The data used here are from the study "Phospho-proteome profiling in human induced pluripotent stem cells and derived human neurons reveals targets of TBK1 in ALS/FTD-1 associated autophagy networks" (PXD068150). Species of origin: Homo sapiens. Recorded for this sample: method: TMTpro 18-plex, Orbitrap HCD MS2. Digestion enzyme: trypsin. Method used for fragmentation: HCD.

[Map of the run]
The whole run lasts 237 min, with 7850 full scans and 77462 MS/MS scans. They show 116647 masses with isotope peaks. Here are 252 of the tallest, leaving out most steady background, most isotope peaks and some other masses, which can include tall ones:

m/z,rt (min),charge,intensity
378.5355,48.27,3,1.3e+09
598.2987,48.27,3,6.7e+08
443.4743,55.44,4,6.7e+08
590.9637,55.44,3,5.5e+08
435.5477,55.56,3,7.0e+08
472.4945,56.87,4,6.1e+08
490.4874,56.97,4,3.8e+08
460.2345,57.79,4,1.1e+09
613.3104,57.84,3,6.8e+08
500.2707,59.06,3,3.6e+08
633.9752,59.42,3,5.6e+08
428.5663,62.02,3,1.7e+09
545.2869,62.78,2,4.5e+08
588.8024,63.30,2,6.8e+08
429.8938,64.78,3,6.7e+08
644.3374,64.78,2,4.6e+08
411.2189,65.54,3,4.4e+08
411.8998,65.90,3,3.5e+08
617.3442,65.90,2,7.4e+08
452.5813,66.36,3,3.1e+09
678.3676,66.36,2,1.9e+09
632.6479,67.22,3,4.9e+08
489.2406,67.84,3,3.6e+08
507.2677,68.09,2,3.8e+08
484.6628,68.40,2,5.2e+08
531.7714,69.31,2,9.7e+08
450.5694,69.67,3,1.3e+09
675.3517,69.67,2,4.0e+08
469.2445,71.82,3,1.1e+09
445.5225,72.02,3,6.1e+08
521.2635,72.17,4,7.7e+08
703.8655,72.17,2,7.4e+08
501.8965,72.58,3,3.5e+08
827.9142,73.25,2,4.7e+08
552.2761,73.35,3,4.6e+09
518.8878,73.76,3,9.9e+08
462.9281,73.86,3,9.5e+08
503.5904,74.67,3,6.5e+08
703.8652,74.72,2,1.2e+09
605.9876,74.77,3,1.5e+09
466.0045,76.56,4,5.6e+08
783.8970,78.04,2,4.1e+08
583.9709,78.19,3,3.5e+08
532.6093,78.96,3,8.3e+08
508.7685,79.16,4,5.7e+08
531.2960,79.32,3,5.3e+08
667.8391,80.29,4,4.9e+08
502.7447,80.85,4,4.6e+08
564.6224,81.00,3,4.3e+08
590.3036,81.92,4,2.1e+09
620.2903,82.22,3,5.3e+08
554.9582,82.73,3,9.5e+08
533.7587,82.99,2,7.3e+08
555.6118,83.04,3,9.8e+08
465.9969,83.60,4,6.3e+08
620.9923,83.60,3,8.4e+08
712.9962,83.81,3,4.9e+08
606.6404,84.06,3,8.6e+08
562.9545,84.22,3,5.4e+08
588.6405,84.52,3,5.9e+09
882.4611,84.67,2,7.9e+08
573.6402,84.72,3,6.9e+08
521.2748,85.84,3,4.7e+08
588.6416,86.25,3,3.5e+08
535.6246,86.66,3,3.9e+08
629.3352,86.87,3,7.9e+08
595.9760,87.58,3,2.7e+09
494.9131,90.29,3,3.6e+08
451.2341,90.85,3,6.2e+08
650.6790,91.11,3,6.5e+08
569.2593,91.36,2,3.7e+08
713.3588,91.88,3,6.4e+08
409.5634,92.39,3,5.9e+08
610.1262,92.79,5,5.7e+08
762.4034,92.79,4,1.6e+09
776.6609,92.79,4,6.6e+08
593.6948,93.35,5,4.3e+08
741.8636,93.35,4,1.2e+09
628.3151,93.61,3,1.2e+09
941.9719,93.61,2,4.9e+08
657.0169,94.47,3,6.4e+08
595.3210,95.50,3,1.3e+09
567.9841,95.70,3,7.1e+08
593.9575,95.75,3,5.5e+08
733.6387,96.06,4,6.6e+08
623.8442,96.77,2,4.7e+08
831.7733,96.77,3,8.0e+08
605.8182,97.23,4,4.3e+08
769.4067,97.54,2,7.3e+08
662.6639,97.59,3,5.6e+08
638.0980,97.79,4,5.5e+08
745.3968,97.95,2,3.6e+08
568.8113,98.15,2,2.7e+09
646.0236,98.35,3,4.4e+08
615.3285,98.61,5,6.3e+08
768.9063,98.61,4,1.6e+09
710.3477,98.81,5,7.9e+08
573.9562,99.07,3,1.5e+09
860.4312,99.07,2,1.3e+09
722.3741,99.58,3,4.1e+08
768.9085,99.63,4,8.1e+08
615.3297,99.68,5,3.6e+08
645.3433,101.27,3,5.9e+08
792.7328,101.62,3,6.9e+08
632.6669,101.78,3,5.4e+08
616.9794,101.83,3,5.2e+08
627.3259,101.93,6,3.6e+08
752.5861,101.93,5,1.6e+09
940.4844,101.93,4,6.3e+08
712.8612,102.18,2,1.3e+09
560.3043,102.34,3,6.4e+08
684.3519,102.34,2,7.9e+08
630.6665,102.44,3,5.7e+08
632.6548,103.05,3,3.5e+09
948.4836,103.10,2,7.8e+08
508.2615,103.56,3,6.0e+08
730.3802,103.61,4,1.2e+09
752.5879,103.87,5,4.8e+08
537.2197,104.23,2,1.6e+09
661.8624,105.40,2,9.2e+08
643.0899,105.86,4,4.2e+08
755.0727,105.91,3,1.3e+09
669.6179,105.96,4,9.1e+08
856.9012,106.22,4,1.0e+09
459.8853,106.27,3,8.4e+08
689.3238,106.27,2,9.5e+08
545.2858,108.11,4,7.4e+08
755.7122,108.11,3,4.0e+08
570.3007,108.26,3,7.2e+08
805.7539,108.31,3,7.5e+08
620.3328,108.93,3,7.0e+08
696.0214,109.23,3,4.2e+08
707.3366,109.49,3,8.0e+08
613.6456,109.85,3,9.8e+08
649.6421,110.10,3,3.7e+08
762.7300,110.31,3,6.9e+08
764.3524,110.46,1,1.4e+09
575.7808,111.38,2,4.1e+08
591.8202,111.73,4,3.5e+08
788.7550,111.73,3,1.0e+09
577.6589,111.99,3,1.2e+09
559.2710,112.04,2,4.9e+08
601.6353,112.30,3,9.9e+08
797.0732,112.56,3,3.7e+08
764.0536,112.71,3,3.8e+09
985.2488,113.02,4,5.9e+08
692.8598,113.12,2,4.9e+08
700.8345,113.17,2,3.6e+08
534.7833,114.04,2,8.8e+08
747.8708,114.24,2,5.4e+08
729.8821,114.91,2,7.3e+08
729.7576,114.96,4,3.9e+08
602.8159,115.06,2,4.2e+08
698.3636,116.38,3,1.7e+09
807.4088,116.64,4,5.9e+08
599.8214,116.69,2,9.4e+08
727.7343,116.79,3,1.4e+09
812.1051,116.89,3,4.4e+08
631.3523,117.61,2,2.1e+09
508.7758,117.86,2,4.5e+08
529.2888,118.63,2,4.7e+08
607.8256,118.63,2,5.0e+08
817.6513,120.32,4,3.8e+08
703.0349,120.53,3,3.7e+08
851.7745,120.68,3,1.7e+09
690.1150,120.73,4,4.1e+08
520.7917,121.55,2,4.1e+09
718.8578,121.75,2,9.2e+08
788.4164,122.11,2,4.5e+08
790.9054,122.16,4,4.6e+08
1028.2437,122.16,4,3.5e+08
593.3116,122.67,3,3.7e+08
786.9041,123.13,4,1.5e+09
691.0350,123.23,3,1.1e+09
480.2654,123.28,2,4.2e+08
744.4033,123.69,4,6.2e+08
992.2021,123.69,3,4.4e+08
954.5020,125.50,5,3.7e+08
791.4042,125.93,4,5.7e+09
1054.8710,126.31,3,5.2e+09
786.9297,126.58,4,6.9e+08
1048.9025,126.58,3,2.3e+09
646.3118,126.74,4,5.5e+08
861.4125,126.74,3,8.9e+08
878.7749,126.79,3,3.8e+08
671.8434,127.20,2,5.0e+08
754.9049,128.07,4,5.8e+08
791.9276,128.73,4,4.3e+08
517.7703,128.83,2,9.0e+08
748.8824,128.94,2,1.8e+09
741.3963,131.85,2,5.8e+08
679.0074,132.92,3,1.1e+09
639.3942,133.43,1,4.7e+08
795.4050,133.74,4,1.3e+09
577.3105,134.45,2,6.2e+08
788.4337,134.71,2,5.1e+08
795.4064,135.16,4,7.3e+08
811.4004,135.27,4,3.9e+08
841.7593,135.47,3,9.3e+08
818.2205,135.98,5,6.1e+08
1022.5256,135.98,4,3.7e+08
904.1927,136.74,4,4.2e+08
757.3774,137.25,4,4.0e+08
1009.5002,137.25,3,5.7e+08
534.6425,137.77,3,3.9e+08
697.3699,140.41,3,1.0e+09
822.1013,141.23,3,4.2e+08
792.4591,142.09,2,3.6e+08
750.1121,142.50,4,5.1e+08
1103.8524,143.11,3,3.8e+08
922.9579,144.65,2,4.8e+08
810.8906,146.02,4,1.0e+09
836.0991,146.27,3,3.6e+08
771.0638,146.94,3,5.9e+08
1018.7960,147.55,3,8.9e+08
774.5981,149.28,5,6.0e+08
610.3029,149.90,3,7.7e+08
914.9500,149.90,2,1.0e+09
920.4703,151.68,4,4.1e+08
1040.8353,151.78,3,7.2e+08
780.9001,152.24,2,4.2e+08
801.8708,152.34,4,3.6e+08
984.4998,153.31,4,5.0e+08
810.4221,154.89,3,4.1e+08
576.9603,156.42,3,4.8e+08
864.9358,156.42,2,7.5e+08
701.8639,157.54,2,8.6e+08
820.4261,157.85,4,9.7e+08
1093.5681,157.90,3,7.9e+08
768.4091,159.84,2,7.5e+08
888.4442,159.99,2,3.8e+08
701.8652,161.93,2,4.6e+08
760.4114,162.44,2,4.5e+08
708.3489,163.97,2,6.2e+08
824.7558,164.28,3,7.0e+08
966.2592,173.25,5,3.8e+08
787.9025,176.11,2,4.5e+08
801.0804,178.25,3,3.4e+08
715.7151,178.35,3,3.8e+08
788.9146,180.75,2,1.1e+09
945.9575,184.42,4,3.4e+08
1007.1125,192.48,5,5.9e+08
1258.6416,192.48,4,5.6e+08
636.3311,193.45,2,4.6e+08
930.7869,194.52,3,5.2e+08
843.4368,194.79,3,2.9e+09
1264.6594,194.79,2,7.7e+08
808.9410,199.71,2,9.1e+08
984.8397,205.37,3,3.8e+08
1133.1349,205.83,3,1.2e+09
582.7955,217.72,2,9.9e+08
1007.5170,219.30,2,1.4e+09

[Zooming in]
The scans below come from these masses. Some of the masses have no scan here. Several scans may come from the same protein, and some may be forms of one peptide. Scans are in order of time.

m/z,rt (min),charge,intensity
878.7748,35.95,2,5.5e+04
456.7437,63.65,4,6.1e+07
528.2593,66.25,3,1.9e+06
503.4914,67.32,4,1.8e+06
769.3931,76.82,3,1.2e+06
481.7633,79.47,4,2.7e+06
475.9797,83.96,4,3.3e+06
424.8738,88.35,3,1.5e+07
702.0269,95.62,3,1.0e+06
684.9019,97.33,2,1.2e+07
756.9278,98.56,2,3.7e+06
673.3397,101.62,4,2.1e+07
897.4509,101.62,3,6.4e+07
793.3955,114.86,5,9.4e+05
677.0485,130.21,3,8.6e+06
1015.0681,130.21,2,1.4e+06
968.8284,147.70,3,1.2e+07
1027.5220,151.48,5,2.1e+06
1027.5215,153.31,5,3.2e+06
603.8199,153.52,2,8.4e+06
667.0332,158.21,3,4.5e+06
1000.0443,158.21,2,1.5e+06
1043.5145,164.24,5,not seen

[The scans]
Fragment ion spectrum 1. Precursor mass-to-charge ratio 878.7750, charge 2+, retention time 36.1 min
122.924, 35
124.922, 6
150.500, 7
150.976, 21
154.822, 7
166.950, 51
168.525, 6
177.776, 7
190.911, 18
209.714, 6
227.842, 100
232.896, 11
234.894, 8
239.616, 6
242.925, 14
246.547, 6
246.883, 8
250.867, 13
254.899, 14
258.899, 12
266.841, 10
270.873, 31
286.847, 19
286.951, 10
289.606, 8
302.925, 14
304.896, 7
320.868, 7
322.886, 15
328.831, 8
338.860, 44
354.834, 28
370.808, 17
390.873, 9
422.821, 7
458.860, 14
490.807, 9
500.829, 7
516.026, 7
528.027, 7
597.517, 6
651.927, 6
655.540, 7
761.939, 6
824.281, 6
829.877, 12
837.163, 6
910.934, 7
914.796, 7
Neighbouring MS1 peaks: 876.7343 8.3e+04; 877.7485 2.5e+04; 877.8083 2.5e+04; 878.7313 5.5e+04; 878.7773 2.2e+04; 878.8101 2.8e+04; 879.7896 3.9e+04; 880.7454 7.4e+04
First choice: unknown

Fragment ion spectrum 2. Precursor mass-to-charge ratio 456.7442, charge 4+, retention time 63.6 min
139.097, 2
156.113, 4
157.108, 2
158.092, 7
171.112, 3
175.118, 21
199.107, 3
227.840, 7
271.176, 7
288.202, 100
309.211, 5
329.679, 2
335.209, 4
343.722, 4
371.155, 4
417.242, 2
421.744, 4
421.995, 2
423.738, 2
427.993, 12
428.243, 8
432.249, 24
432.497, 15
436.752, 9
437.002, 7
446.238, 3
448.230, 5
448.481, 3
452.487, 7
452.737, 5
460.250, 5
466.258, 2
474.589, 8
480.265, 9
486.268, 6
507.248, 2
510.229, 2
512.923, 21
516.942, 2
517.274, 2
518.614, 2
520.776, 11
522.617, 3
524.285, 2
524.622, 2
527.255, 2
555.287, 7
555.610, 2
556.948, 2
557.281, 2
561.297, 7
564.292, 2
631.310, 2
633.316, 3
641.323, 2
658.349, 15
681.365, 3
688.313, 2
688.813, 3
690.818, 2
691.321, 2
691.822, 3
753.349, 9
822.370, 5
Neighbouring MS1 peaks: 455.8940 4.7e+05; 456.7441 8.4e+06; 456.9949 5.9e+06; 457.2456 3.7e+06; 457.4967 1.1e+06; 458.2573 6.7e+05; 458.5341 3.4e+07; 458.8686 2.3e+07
First choice: no confident match

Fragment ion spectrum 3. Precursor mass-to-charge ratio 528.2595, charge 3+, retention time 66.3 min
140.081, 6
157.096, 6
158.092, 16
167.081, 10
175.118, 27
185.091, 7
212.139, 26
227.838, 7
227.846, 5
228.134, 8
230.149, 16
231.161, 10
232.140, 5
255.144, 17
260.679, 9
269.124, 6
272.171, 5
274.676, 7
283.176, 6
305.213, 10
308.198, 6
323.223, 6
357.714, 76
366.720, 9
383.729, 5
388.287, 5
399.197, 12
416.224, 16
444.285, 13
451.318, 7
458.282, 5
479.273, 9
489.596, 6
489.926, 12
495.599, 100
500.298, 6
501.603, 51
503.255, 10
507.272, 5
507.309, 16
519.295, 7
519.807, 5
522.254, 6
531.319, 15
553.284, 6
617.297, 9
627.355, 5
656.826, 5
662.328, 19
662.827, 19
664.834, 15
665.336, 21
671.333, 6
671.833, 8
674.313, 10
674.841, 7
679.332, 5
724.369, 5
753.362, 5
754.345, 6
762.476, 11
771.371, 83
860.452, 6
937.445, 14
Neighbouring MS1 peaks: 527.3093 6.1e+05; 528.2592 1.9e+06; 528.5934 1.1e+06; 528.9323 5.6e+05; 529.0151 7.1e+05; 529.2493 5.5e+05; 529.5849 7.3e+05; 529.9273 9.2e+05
First choice: (+304.21)-RSPS(+79.97)PGNSPSGR
Probability correct: 0.99
Source protein: Mitogen-activated protein kinase kinase kinase 1 (MAP3K1, Q13233)
Ions assigned: 175.118 = y1, 232.140 = y2, 416.224 = y4, 503.255 = y5, 617.297 = y6, 674.313 = y7, 771.371 = y8, 231.161 = b1^2+, 274.676 = b2^2+, 158.092 = y1-17, 399.197 = y4-17, 753.362 = y8-18, 754.345 = y8-17, 937.445 = y10-98, 531.319 = b2-17, 357.714 = b4-98^2+, 495.599 = parent-98^3+, 522.254 = parent-18^3+, 157.096 = internal SP-28, 167.081 = internal SP-18, 185.091 = internal SP, 269.124 = internal PGN, 305.213 = tag ion

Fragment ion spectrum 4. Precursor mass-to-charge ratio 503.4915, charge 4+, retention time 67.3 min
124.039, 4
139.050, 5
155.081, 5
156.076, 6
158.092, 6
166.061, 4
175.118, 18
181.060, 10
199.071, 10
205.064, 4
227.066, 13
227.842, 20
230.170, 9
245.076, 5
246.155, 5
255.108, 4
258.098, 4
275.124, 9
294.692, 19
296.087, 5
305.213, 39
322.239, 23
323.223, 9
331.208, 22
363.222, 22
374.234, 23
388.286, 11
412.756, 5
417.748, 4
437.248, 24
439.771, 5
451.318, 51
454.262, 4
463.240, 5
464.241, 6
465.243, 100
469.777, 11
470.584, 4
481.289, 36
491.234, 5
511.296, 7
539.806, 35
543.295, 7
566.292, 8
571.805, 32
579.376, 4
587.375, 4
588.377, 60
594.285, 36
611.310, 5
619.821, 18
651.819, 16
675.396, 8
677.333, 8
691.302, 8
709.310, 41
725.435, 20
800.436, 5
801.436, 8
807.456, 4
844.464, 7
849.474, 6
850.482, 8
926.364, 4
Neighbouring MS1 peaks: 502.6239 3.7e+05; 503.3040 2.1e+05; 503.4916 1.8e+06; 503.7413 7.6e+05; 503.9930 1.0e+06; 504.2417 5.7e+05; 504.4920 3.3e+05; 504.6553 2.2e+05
First choice: (+304.21)-C(+57.02)EDC(+57.02)GM(+15.99)NVHHK(+304.21)
Probability correct: 0.99
Source protein: Protein kinase C delta type (PRKCD, Q05655)
Ions assigned: 451.318 = y1, 588.377 = y2, 294.692 = y2^2+, 725.435 = y3, 363.222 = y3^2+, 412.756 = y4^2+, 469.777 = y5^2+, 543.295 = y6^2+, 571.805 = y7^2+, 651.819 = y8^2+, 465.243 = b1, 594.285 = b2, 709.310 = b3, 926.364 = b5, 511.296 = y6-64^2+, 539.806 = y7-64^2+, 619.821 = y8-64^2+, 691.302 = b3-18, 437.248 = a1, 566.292 = a2, 205.064 = internal GM(+15.99), 227.066 = internal ED-18, 245.076 = internal ED, 275.124 = internal HH, 305.213 = tag ion

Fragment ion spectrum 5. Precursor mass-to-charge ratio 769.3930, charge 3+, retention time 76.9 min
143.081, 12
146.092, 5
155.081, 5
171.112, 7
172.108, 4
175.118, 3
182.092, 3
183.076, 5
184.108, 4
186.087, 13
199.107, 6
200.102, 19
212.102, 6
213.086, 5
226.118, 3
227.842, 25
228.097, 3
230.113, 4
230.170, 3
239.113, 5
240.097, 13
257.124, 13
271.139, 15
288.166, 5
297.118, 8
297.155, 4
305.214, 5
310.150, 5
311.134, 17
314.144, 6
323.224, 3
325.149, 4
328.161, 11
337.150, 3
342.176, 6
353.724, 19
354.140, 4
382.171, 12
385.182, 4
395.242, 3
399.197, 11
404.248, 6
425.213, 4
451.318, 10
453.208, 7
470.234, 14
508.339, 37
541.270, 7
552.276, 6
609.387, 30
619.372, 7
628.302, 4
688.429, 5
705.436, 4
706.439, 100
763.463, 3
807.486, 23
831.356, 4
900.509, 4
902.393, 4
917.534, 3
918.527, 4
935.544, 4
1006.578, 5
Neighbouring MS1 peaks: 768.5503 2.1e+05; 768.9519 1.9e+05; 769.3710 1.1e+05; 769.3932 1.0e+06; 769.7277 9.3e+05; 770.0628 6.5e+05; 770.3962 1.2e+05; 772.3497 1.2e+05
First choice: AAQQAASSSGQGQQAQTPTGK(+304.21)
Probability correct: 0.99
Source protein: Casein kinase I isoform alpha (CSNK1A1, P48729)
Ions assigned: 451.318 = y1, 508.339 = y2, 609.387 = y3, 706.439 = y4, 353.724 = y4^2+, 807.486 = y5, 404.248 = y5^2+, 935.544 = y6, 1006.578 = y7, 143.081 = b2, 271.139 = b3, 399.197 = b4, 470.234 = b5, 541.270 = b6, 628.302 = b7, 688.429 = y4-18, 395.242 = y5-18^2+, 917.534 = y6-18, 382.171 = b4-17, 453.208 = b5-17, 171.112 = internal TP-28, 172.108 = internal AQ-28, 186.087 = internal GQ, 199.107 = internal TP, 200.102 = internal AQ, 212.102 = internal QT-18, 230.113 = internal QT, 257.124 = internal QQ, 314.144 = internal QGQ, 328.161 = internal AQQ, 385.182 = internal GQQA, 305.214 = tag ion

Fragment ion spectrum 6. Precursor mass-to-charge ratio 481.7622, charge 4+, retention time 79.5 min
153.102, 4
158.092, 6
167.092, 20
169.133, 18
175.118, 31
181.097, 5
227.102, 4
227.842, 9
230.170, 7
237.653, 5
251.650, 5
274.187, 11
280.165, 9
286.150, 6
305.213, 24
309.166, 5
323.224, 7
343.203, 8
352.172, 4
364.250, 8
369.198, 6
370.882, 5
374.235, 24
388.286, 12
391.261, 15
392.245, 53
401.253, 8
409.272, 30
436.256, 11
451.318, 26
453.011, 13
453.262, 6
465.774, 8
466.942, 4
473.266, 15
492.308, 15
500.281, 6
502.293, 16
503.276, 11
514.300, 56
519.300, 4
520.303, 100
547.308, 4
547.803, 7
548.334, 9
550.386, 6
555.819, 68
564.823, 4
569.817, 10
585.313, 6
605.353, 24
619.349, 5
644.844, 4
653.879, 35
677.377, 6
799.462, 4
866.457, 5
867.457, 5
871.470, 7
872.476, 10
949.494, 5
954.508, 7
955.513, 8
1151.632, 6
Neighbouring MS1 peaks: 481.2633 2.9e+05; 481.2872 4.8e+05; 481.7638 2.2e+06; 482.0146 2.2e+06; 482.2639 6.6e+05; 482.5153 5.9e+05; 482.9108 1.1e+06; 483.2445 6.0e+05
First choice: not identified

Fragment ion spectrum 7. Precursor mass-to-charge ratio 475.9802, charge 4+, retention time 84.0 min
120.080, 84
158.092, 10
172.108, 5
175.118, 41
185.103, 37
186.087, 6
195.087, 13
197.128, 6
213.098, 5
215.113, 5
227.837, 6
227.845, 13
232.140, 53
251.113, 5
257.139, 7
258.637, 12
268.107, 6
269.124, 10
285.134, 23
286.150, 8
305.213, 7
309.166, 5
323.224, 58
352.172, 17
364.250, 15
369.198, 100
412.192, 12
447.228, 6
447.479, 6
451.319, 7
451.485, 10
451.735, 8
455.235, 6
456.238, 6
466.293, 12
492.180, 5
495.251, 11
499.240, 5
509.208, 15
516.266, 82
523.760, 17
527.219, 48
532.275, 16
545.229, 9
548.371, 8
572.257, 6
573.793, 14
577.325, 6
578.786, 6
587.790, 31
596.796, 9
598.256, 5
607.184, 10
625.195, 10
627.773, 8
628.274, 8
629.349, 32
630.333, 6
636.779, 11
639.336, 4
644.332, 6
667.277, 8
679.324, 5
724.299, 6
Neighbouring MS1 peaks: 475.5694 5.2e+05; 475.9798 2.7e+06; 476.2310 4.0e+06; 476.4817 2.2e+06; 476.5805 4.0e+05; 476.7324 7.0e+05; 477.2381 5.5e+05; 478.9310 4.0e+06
First choice: (+304.21)-ERGS(+79.97)DASGQLFHGR
Probability correct: 0.85
Other contenders: (+304.21)-ERGSDAS(+79.97)GQLFHGR, probability 0.10
Source protein: 1-phosphatidylinositol 4,5-bisphosphate phosphodiesterase gamma-1 (PLCG1, P19174)
Ions assigned under the best match: 175.118 = y1, 232.140 = y2, 369.198 = y3, 185.103 = y3^2+, 516.266 = y4, 258.637 = y4^2+, 629.349 = y5, 636.779 = b9^2+, 158.092 = y1-17, 215.113 = y2-17, 352.172 = y3-17, 499.240 = y4-17, 451.735 = b6-98^2+, 495.251 = b7-98^2+, 523.760 = b8-98^2+, 587.790 = b9-98^2+, 644.332 = b10-98^2+, 451.485 = parent-98^4+, 186.087 = internal GQ, 195.087 = internal HG, 257.139 = internal FH-28, 285.134 = internal FH, 120.080 = imm. F, 305.213 = tag ion

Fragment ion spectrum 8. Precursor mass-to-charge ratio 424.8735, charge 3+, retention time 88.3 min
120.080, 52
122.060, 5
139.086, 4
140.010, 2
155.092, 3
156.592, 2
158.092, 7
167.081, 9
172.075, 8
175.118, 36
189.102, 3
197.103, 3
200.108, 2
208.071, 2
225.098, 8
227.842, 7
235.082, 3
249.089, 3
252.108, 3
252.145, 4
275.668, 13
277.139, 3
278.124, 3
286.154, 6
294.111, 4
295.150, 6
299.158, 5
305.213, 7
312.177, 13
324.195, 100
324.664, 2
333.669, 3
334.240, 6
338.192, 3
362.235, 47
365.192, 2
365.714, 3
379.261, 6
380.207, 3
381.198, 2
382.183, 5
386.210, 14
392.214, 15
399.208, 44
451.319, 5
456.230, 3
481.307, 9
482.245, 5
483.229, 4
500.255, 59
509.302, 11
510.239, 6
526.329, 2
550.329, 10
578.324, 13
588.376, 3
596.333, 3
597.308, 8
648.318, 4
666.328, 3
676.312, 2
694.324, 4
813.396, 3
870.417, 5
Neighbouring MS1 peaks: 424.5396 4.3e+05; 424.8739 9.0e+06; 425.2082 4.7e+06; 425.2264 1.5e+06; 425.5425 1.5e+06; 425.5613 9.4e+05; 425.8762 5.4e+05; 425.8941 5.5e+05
First choice: (+304.21)-GFS(+79.97)GEVHR
Probability correct: 0.60
Other contenders: (+304.21)-GS(+79.97)FGEVHR, probability 0.15
Ions assigned under the best match: 175.118 = y1, 312.177 = y2, 156.592 = y2^2+, 597.308 = y5, 299.158 = y5^2+, 362.235 = b1, 509.302 = b2, 158.092 = y1-17, 295.150 = y2-17, 666.328 = y6-98, 333.669 = y6-98^2+, 813.396 = y7-98, 578.324 = b3-98, 334.240 = a1, 481.307 = a2, 392.214 = parent-98^3+, 120.080 = imm. F, 305.213 = tag ion

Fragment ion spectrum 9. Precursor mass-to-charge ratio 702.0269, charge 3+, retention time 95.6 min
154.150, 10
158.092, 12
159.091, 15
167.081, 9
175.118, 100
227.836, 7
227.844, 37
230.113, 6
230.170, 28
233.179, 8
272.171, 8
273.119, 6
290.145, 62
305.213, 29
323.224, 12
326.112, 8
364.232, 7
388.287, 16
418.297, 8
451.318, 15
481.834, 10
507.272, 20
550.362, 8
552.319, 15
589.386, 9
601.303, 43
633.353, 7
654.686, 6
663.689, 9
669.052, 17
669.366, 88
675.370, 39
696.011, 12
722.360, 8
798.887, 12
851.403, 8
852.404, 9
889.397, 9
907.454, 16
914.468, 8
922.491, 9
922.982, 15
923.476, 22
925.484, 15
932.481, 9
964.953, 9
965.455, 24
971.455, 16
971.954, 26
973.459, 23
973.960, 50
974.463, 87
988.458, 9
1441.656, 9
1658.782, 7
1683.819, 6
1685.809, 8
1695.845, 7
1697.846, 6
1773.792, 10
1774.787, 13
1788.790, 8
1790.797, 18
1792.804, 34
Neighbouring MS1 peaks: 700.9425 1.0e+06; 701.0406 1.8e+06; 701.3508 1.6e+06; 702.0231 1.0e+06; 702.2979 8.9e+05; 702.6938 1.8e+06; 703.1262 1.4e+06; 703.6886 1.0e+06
First choice: (+304.21)-INENEK(+304.21)S(+79.97)PSQNR
Probability correct: 0.90
Source protein: Fizzy-related protein homolog (FZR1, Q9UM11)
Ions assigned: 175.118 = y1, 601.303 = y5, 722.360 = y9^2+, 418.297 = b1, 158.092 = y1-17, 669.366 = parent-98^3+, 696.011 = parent-18^3+, 305.213 = tag ion

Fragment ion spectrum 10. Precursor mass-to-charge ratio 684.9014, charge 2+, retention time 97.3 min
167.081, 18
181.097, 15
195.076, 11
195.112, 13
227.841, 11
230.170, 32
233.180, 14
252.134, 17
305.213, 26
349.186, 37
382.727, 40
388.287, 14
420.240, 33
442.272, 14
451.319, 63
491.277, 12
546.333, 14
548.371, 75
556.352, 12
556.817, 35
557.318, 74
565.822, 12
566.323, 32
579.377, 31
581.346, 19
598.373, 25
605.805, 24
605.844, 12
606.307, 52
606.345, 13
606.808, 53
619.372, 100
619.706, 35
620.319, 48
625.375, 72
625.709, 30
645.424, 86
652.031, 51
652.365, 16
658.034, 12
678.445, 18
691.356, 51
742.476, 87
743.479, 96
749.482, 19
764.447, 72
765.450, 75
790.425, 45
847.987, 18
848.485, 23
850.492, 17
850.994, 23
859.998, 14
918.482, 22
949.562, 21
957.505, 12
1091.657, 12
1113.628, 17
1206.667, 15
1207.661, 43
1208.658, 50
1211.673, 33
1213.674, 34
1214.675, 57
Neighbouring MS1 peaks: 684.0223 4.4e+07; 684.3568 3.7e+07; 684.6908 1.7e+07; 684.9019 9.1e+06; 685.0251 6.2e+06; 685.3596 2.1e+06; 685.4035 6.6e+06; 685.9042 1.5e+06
First choice: (+304.21)-DAEAVQK(+304.21)
Probability correct: 0.99
Source protein: Mitochondrial import receptor subunit TOM20 homolog (TOMM20, Q15388)
Ions assigned: 451.319 = y1, 579.377 = y2, 678.445 = y3, 749.482 = y4, 949.562 = y6, 420.240 = b1, 491.277 = b2, 620.319 = b3, 691.356 = b4, 790.425 = b5, 918.482 = b6, 305.213 = tag ion

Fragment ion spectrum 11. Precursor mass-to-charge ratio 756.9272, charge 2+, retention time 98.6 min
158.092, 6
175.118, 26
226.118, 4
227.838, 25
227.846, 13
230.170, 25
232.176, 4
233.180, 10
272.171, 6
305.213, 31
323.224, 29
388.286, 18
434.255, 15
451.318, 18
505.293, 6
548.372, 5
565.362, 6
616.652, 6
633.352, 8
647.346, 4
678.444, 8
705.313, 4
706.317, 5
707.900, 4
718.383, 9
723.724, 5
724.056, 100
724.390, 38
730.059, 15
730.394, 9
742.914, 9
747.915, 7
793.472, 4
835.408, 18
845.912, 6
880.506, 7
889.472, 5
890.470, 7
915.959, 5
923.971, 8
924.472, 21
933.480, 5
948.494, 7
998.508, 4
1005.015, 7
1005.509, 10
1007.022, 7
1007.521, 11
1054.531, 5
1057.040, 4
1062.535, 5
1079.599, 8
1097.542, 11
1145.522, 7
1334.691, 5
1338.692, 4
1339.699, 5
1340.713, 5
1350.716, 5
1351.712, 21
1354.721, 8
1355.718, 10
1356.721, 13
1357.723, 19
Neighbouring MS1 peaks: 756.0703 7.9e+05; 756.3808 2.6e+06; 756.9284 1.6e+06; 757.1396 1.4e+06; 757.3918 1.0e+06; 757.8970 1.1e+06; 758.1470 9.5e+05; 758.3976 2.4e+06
First choice: (+304.21)-EAQSDLNK(+304.21)
Probability correct: 0.99
Source protein: E3 ubiquitin-protein ligase BRE1A (RNF20, Q5VTR2)
Ions assigned: 451.318 = y1, 565.362 = y2, 678.444 = y3, 793.472 = y4, 880.506 = y5, 1079.599 = y7, 434.255 = b1, 505.293 = b2, 633.352 = b3, 835.408 = b5, 948.494 = b6, 1062.535 = b7, 747.915 = parent-18^2+, 305.213 = tag ion

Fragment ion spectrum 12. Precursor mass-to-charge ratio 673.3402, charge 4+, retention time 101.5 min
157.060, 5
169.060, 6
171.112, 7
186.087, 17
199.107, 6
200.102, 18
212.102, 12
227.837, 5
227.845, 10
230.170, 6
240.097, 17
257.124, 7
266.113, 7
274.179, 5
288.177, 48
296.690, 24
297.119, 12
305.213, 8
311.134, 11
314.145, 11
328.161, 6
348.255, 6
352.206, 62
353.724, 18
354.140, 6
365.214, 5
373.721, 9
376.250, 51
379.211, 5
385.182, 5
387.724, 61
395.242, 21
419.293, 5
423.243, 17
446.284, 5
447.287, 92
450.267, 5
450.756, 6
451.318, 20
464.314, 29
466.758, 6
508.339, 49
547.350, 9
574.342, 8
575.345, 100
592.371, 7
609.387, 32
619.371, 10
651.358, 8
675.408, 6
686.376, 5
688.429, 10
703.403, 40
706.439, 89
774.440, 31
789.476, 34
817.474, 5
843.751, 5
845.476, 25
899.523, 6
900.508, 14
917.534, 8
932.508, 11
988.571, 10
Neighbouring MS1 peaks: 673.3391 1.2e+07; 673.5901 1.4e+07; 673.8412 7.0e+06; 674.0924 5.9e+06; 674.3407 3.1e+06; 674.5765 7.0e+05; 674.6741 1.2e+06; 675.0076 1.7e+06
Relative to scan 5, the neutral mass is about 384.17 Da heavier. The peaks in common include scan 5's y1, y2, y3, y4 and y4^2+.
First choice: (+304.21)-AAQQAASSSGQGQQAQT(+79.97)PTGK(+304.21)
Probability correct: 0.99
Source protein: Casein kinase I isoform alpha (CSNK1A1, P48729)
Ions assigned: 451.318 = y1, 508.339 = y2, 609.387 = y3, 706.439 = y4, 353.724 = y4^2+, 376.250 = b1, 447.287 = b2, 575.345 = b3, 703.403 = b4, 774.440 = b5, 845.476 = b6, 932.508 = b7, 688.429 = y4-18, 789.476 = y5-98, 395.242 = y5-98^2+, 917.534 = y6-98, 988.571 = y7-98, 651.358 = y10-98^2+, 686.376 = b4-17, 348.255 = a1, 419.293 = a2, 547.350 = a3, 675.408 = a4, 171.112 = internal PT-28, 186.087 = internal GQ, 199.107 = internal PT, 200.102 = internal AQ, 257.124 = internal QQ, 314.145 = internal QGQ, 328.161 = internal AQQ, 385.182 = internal GQQA, 305.213 = tag ion

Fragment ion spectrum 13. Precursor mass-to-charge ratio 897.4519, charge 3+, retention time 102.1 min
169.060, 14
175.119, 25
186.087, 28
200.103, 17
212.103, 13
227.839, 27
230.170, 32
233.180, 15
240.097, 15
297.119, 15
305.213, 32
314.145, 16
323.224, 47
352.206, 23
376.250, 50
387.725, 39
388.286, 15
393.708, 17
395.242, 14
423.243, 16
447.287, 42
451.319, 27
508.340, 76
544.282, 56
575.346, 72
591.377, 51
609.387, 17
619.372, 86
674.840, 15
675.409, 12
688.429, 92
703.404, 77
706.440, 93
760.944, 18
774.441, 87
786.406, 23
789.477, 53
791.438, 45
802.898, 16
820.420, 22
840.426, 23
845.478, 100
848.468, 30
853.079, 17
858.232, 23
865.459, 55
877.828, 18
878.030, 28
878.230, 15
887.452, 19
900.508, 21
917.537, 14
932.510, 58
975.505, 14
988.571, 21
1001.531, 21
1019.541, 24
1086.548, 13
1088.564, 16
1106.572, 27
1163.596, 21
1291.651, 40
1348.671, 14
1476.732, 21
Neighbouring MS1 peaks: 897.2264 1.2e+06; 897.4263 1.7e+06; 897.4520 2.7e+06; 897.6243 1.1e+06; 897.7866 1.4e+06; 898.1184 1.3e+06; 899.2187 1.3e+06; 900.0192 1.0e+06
The same neutral mass as scan 12, in a different charge state. A modification may sit on another residue here, which would move the fragments between the two sites. Recurring here: scan 12's b2, b3, b4, b5, b6, b7, y1 and y2.
First choice: (+304.21)-AAQQAASSSGQGQQAQTPT(+79.97)GK(+304.21)
Probability correct: 0.60
Other contenders: (+304.21)-AAQQAASSSGQGQQAQT(+79.97)PTGK(+304.21), probability 0.40
Source protein: Casein kinase I isoform alpha (CSNK1A1, P48729)
Ions assigned under the best match: 451.319 = y1, 508.340 = y2, 786.406 = y4, 393.708 = y4^2+, 887.452 = y5, 1086.548 = y7, 376.250 = b1, 447.287 = b2, 575.346 = b3, 703.404 = b4, 774.441 = b5, 845.478 = b6, 932.510 = b7, 1019.541 = b8, 1106.572 = b9, 1163.596 = b10, 1291.651 = b11, 1348.671 = b12, 1476.732 = b13, 591.377 = y3-98, 688.429 = y4-98, 789.477 = y5-98, 395.242 = y5-98^2+, 917.537 = y6-98, 988.571 = y7-98, 1001.531 = b8-18, 1088.564 = b9-18, 675.409 = a4, 186.087 = internal GQ, 200.103 = internal AQ, 314.145 = internal QGQ, 305.213 = tag ion

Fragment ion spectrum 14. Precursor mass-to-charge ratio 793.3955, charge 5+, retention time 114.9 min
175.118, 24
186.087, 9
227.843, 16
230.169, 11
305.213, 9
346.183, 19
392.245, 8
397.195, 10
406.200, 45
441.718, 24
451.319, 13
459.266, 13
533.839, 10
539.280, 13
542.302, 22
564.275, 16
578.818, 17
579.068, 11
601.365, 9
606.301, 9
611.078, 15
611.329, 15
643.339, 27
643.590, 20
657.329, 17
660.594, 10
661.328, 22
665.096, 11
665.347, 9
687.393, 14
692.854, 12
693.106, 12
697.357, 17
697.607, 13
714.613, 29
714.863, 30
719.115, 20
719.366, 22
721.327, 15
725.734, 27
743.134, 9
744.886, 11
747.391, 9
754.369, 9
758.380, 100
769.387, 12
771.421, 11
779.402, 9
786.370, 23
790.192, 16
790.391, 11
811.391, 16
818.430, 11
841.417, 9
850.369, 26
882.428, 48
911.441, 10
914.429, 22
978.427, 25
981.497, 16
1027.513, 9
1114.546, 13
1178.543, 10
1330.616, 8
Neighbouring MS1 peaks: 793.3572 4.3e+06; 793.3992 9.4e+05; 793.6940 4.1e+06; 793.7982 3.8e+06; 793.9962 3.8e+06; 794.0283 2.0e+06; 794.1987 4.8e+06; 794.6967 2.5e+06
First choice: (+304.21)-K(+304.21)LTDTSK(+304.21)DEENHEESESLQEDM(+15.99)LGNR
Probability correct: 0.90
Source protein: Cell division cycle and apoptosis regulator protein 1 (CCAR1, Q8IX12)
Ions assigned: 175.118 = y1, 346.183 = y3, 459.266 = y4, 606.301 = y5, 721.327 = y6, 850.369 = y7, 978.427 = y8, 1178.543 = y10, 533.839 = b4^2+, 601.365 = b8^3+, 687.393 = b10^3+, 542.302 = y5-64, 657.329 = y6-64, 786.370 = y7-64, 914.429 = y8-64, 1027.513 = y9-64, 1114.546 = y10-64, 1330.616 = y12-64, 305.213 = tag ion

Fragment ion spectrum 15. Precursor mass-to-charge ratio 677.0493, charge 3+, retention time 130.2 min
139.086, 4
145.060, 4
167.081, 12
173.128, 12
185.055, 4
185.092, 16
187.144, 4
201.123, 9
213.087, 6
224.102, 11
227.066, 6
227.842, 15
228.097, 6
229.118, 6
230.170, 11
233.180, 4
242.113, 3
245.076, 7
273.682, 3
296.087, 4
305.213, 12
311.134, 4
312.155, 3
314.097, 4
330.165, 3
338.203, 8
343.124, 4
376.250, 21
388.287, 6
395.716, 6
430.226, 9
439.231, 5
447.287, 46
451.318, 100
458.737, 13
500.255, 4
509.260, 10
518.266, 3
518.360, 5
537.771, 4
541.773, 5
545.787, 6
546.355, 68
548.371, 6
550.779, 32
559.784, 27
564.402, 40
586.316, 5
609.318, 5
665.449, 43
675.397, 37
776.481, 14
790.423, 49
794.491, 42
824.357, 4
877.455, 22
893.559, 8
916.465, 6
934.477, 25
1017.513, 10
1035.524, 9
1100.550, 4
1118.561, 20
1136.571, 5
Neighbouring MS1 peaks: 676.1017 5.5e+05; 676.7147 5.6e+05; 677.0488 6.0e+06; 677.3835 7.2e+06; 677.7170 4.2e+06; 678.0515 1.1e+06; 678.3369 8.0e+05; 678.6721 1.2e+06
First choice: (+304.21)-AAVEDSGTTVETIK(+304.21)
Probability correct: 0.99
Source protein: E3 ubiquitin-protein ligase BRE1A (RNF20, Q5VTR2)
Ions assigned: 451.318 = y1, 564.402 = y2, 665.449 = y3, 794.491 = y4, 893.559 = y5, 376.250 = b1, 447.287 = b2, 546.355 = b3, 675.397 = b4, 790.423 = b5, 877.455 = b6, 934.477 = b7, 1035.524 = b8, 1136.571 = b9, 776.481 = y4-18, 916.465 = b7-18, 1017.513 = b8-18, 1118.561 = b9-18, 518.360 = a3, 145.060 = internal SG, 173.128 = internal TV-28, 201.123 = internal TV, 227.066 = internal ED-18, 229.118 = internal VE, 245.076 = internal ED, 312.155 = internal TVE-18, 330.165 = internal TVE, 305.213 = tag ion

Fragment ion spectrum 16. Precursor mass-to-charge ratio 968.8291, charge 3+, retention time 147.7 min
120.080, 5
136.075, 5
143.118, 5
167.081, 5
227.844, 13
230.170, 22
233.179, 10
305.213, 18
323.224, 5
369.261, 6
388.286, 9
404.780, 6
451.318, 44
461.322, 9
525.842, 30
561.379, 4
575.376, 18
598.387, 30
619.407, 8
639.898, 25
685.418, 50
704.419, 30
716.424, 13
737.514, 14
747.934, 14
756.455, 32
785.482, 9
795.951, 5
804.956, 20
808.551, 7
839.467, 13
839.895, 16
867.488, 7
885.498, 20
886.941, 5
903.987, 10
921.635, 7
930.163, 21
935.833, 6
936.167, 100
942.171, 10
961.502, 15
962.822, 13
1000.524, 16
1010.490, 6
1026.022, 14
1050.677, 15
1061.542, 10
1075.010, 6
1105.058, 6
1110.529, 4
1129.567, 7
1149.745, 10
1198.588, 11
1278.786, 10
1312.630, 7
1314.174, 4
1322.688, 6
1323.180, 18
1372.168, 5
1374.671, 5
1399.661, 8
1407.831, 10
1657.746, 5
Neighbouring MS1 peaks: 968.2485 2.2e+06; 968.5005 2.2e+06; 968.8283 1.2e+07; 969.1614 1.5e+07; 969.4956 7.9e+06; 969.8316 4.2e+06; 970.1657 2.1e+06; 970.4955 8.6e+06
First choice: (+304.21)-K(+304.21)ALEVEESNS(+79.97)EDEASFK(+304.21)
Probability correct: 0.99
Source protein: Protein ENL (MLLT1, Q03111)
Ions assigned: 451.318 = y1, 598.387 = y2, 685.418 = y3, 756.455 = y4, 885.498 = y5, 1000.524 = y6, 1129.567 = y7, 737.514 = b1, 369.261 = b1^2+, 808.551 = b2, 404.780 = b2^2+, 921.635 = b3, 461.322 = b3^2+, 1050.677 = b4, 525.842 = b4^2+, 1149.745 = b5, 575.376 = b5^2+, 1278.786 = b6, 639.898 = b6^2+, 1407.831 = b7, 704.419 = b7^2+, 747.934 = b8^2+, 804.956 = b9^2+, 1010.490 = b12^2+, 1075.010 = b13^2+, 1110.529 = b14^2+, 867.488 = y5-18, 1198.588 = y8-98, 1312.630 = y9-98, 1399.661 = y10-98, 1657.746 = y12-98, 795.951 = b9-18^2+, 839.467 = b10-98^2+, 903.987 = b11-98^2+, 961.502 = b12-98^2+, 1026.022 = b13-98^2+, 1061.542 = b14-98^2+, 1105.058 = b15-98^2+, 936.167 = parent-98^3+, 962.822 = parent-18^3+, 120.080 = imm. F, 305.213 = tag ion

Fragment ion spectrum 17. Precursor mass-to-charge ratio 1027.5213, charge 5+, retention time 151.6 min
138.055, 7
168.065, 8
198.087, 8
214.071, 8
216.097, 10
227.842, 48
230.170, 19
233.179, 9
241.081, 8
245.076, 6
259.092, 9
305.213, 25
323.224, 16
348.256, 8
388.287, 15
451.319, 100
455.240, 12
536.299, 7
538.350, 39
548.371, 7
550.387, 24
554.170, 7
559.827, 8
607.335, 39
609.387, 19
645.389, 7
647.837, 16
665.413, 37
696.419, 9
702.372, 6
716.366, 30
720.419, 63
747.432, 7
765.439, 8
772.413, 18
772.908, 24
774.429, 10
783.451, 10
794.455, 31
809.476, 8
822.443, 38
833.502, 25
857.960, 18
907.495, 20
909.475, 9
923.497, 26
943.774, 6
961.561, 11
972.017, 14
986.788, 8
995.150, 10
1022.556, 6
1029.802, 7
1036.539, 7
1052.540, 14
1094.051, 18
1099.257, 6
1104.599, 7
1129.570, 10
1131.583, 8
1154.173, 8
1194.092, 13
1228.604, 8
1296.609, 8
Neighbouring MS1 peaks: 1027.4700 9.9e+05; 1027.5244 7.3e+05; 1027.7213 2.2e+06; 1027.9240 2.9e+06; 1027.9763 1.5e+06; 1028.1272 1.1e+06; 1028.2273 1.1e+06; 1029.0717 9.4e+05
First choice: (+304.21)-SGSALLQS(+79.97)QSSTEDPK(+304.21)DEPAELK(+304.21)PDSEDLSSQSSASK(+304.21) with an M+1 precursor
Probability correct: 0.25
Other contenders: (+304.21)-SGSALLQSQSSTEDPK(+304.21)DEPAELK(+304.21)PDSEDLS(+79.97)SQSSASK(+304.21) with an M+1 precursor, probability 0.15; (+304.21)-SGSALLQSQSSTEDPK(+304.21)DEPAELK(+304.21)PDSEDLSS(+79.97)QSSASK(+304.21) with an M+1 precursor, probability 0.15; (+304.21)-SGSALLQSQSS(+79.97)TEDPK(+304.21)DEPAELK(+304.21)PDSEDLSSQSSASK(+304.21) with an M+1 precursor, probability 0.10
Source protein: E3 ubiquitin-protein ligase BRE1A (RNF20, Q5VTR2), if the peptide is right
Ions assigned under the best match: 451.319 = y1, 538.350 = y2, 609.387 = y3, 696.419 = y4, 783.451 = y5, 536.299 = b3, 607.335 = b4, 720.419 = b5, 833.502 = b6, 961.561 = b7, 765.439 = y5-18, 198.087 = internal GSA-18, 216.097 = internal GSA, 645.389 = internal DPK(+304.21), 774.429 = internal EDPK(+304.21), 305.213 = tag ion

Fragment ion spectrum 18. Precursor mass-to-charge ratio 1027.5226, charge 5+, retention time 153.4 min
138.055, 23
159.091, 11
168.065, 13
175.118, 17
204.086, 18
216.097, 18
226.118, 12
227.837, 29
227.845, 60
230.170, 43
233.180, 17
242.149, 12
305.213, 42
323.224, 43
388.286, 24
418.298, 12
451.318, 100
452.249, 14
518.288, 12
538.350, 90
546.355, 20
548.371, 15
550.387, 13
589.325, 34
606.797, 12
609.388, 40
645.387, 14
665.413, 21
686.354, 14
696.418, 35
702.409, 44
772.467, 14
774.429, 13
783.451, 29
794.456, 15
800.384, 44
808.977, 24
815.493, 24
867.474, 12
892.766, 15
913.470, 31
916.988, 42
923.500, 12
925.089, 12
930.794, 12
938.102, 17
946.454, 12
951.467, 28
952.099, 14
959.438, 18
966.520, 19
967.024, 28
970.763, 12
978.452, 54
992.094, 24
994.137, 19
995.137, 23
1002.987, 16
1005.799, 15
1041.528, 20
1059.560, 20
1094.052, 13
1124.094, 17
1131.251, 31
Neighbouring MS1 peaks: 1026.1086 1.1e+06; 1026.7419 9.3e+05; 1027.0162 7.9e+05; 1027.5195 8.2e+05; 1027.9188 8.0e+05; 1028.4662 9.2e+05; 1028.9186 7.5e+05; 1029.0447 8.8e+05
First choice: (+304.21)-SGS(+79.97)ALLQSQSSTEDPK(+304.21)DEPAELK(+304.21)PDSEDLSSQSSASK(+304.21) with an M+1 precursor
Probability correct: 0.80
Other contenders: (+304.21)-S(+79.97)GSALLQSQSSTEDPK(+304.21)DEPAELK(+304.21)PDSEDLSSQSSASK(+304.21) with an M+1 precursor, probability 0.05
Source protein: E3 ubiquitin-protein ligase BRE1A (RNF20, Q5VTR2)
Ions assigned under the best match: 451.318 = y1, 538.350 = y2, 609.388 = y3, 696.418 = y4, 783.451 = y5, 800.384 = b5, 913.470 = b6, 1041.528 = b7, 1131.251 = b23^3+, 518.288 = b3-98, 589.325 = b4-98, 702.409 = b5-98, 815.493 = b6-98, 645.387 = internal DPK(+304.21), 774.429 = internal EDPK(+304.21), 305.213 = tag ion

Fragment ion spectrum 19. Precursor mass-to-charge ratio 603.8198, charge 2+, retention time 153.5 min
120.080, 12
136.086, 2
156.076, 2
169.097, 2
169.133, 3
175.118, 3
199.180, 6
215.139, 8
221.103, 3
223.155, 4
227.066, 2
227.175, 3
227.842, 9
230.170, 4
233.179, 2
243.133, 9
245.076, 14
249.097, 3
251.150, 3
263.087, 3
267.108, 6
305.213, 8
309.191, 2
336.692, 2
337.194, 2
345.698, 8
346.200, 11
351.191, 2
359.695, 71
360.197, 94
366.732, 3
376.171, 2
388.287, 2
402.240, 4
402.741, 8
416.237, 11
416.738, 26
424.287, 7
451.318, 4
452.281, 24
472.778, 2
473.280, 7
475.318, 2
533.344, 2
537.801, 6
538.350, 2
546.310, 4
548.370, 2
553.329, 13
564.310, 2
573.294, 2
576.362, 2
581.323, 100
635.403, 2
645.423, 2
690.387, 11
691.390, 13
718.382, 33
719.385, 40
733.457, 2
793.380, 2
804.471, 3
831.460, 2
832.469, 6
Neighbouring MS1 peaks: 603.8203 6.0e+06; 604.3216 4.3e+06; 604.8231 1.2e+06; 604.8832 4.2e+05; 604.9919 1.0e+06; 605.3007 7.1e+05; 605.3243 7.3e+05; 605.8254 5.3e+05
First choice: (+304.21)-FEHLLED
Probability correct: 0.95
Source protein: Protein kinase C delta type (PRKCD, Q05655)
Ions assigned: 263.087 = y2, 376.171 = y3, 452.281 = b1, 581.323 = b2, 718.382 = b3, 831.460 = b4, 416.237 = b4^2+, 472.778 = b5^2+, 245.076 = y2-18, 424.287 = a1, 553.329 = a2, 690.387 = a3, 120.080 = imm. F, 305.213 = tag ion

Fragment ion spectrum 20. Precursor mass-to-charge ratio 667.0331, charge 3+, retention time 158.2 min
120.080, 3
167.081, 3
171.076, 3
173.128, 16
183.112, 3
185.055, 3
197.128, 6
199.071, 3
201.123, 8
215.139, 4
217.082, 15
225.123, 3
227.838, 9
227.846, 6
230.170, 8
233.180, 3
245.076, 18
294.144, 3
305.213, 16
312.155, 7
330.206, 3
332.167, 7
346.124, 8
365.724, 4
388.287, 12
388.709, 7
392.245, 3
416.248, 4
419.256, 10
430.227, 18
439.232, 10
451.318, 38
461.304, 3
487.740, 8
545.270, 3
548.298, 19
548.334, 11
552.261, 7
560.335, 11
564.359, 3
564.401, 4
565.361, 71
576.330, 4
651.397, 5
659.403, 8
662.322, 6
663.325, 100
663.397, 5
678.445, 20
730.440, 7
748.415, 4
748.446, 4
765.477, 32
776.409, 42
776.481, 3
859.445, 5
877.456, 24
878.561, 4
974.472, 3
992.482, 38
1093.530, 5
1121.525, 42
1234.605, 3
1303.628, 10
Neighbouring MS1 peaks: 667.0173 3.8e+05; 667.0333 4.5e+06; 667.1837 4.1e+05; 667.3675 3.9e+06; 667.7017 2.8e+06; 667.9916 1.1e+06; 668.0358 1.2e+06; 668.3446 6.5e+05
First choice: (+304.21)-NEDLTDELSLNK(+304.21)
Probability correct: 0.99
Source protein: Dual specificity protein kinase TTK (TTK, P33981)
Ions assigned: 451.318 = y1, 565.361 = y2, 678.445 = y3, 765.477 = y4, 878.561 = y5, 419.256 = b1, 548.298 = b2, 663.325 = b3, 776.409 = b4, 877.456 = b5, 992.482 = b6, 1121.525 = b7, 1234.605 = b8, 548.334 = y2-17, 748.446 = y4-17, 859.445 = b5-18, 974.472 = b6-18, 1303.628 = b9-18, 748.415 = a4, 1093.530 = a7, 173.128 = internal LS-28, 183.112 = internal LS-18, 197.128 = internal LT-18, 199.071 = internal TD-18, 201.123 = internal LS, 215.139 = internal LT, 217.082 = internal TD, 245.076 = internal ED, 346.124 = internal TDE, 305.213 = tag ion

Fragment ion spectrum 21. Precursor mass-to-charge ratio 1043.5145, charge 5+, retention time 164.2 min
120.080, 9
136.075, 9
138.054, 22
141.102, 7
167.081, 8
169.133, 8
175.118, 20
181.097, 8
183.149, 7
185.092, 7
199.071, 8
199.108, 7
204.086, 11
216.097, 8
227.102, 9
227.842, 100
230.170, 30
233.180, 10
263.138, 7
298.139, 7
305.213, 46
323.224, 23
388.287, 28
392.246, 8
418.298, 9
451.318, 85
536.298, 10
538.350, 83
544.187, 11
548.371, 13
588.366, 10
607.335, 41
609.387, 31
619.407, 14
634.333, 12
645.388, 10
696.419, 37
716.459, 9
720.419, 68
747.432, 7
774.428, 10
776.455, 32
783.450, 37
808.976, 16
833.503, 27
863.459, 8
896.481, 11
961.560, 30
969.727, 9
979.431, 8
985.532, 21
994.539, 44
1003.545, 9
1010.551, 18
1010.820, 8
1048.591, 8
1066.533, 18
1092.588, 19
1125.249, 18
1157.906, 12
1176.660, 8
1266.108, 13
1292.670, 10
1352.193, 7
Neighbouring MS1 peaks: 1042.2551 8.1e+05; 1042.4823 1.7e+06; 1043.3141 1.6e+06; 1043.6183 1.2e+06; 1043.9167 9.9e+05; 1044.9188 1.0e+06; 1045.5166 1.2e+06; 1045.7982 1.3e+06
First choice: (+304.21)-SGSALLQSQS(+79.97)S(+79.97)TEDPK(+304.21)DEPAELK(+304.21)PDSEDLSSQSSASK(+304.21) with an M+1 precursor
Probability correct: 0.25
Other contenders: (+304.21)-SGSALLQSQSS(+79.97)T(+79.97)EDPK(+304.21)DEPAELK(+304.21)PDSEDLSSQSSASK(+304.21) with an M+1 precursor, probability 0.10; (+304.21)-SGSALLQSQS(+79.97)ST(+79.97)EDPK(+304.21)DEPAELK(+304.21)PDSEDLSSQSSASK(+304.21) with an M+1 precursor, probability 0.10; (+304.21)-SGSALLQSQSS(+79.97)TEDPK(+304.21)DEPAELK(+304.21)PDSEDLSS(+79.97)QSSASK(+304.21) with an M+1 precursor, probability 0.05
Source protein: E3 ubiquitin-protein ligase BRE1A (RNF20, Q5VTR2), if the peptide is right
Ions assigned under the best match: 451.318 = y1, 538.350 = y2, 609.387 = y3, 696.419 = y4, 783.450 = y5, 1292.670 = y19^2+, 392.246 = b1, 536.298 = b3, 607.335 = b4, 720.419 = b5, 833.503 = b6, 961.560 = b7, 1048.591 = b8, 1176.660 = b9, 1157.906 = b23^3+, 1266.108 = b18-98^2+, 199.108 = internal EP-28, 216.097 = internal QS, 227.102 = internal EP, 298.139 = internal EPA, 544.187 = internal PDSED, 645.388 = internal DPK(+304.21), 774.428 = internal EDPK(+304.21), 305.213 = tag ion

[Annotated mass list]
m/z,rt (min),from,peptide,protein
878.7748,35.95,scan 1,unknown,-
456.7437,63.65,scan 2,unknown,-
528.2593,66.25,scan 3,(+304.21)-RSPS(+79.97)PGNSPSGR,MAP3K1
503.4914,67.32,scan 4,(+304.21)-C(+57.02)EDC(+57.02)GM(+15.99)NVHHK(+304.21),PRKCD
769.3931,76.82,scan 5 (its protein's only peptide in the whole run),AAQQAASSSGQGQQAQTPTGK(+304.21),CSNK1A1 (rests on one peptide)
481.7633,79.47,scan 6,unknown,-
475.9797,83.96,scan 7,(+304.21)-ERGS(+79.97)DASGQLFHGR (site uncertain),PLCG1
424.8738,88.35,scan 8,(+304.21)-GFS(+79.97)GEVHR (uncertain),-
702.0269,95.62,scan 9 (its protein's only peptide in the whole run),(+304.21)-INENEK(+304.21)S(+79.97)PSQNR,FZR1 (rests on one peptide)
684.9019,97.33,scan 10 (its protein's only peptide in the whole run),(+304.21)-DAEAVQK(+304.21),TOMM20 (rests on one peptide)
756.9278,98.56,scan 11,(+304.21)-EAQSDLNK(+304.21),RNF20
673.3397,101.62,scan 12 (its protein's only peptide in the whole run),(+304.21)-AAQQAASSSGQGQQAQT(+79.97)PTGK(+304.21),CSNK1A1 (rests on one peptide)
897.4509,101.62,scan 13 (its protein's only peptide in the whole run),(+304.21)-AAQQAASSSGQGQQAQTPT(+79.97)GK(+304.21) (site uncertain),CSNK1A1 (rests on one peptide)
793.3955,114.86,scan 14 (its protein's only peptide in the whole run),(+304.21)-K(+304.21)LTDTSK(+304.21)DEENHEESESLQEDM(+15.99)LGNR,CCAR1 (rests on one peptide)
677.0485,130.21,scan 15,(+304.21)-AAVEDSGTTVETIK(+304.21),RNF20
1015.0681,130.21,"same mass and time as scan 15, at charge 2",(+304.21)-AAVEDSGTTVETIK(+304.21),RNF20
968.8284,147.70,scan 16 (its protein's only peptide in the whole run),(+304.21)-K(+304.21)ALEVEESNS(+79.97)EDEASFK(+304.21),MLLT1 (rests on one peptide)
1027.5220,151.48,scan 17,(+304.21)-SGSALLQS(+79.97)QSSTEDPK(+304.21)DEPAELK(+304.21)PDSEDLSSQSSASK(+304.21) with an M+1 precursor (only a guess),"RNF20, if the peptide is right"
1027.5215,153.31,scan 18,(+304.21)-SGS(+79.97)ALLQSQSSTEDPK(+304.21)DEPAELK(+304.21)PDSEDLSSQSSASK(+304.21) with an M+1 precursor (site uncertain),RNF20
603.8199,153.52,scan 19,(+304.21)-FEHLLED,PRKCD
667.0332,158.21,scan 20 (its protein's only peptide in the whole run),(+304.21)-NEDLTDELSLNK(+304.21),TTK (rests on one peptide)
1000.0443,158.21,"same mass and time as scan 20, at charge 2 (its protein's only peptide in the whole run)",(+304.21)-NEDLTDELSLNK(+304.21),TTK (rests on one peptide)
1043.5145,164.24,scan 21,(+304.21)-SGSALLQSQS(+79.97)S(+79.97)TEDPK(+304.21)DEPAELK(+304.21)PDSEDLSSQSSASK(+304.21) with an M+1 precursor (only a guess),"RNF20, if the peptide is right"

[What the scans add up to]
- Scans 4 and 19: 2 peptides of Protein kinase C delta type (PRKCD, Q05655). These scans cover residues 261-271 and 670-676 of its 676 residues.
- Scans 11, 15 and 18: 3 peptides of E3 ubiquitin-protein ligase BRE1A (RNF20, Q5VTR2). These scans cover residues 23-36, 503-510 and 515-551 of its 975 residues. Scans 17 and 21 may belong here too.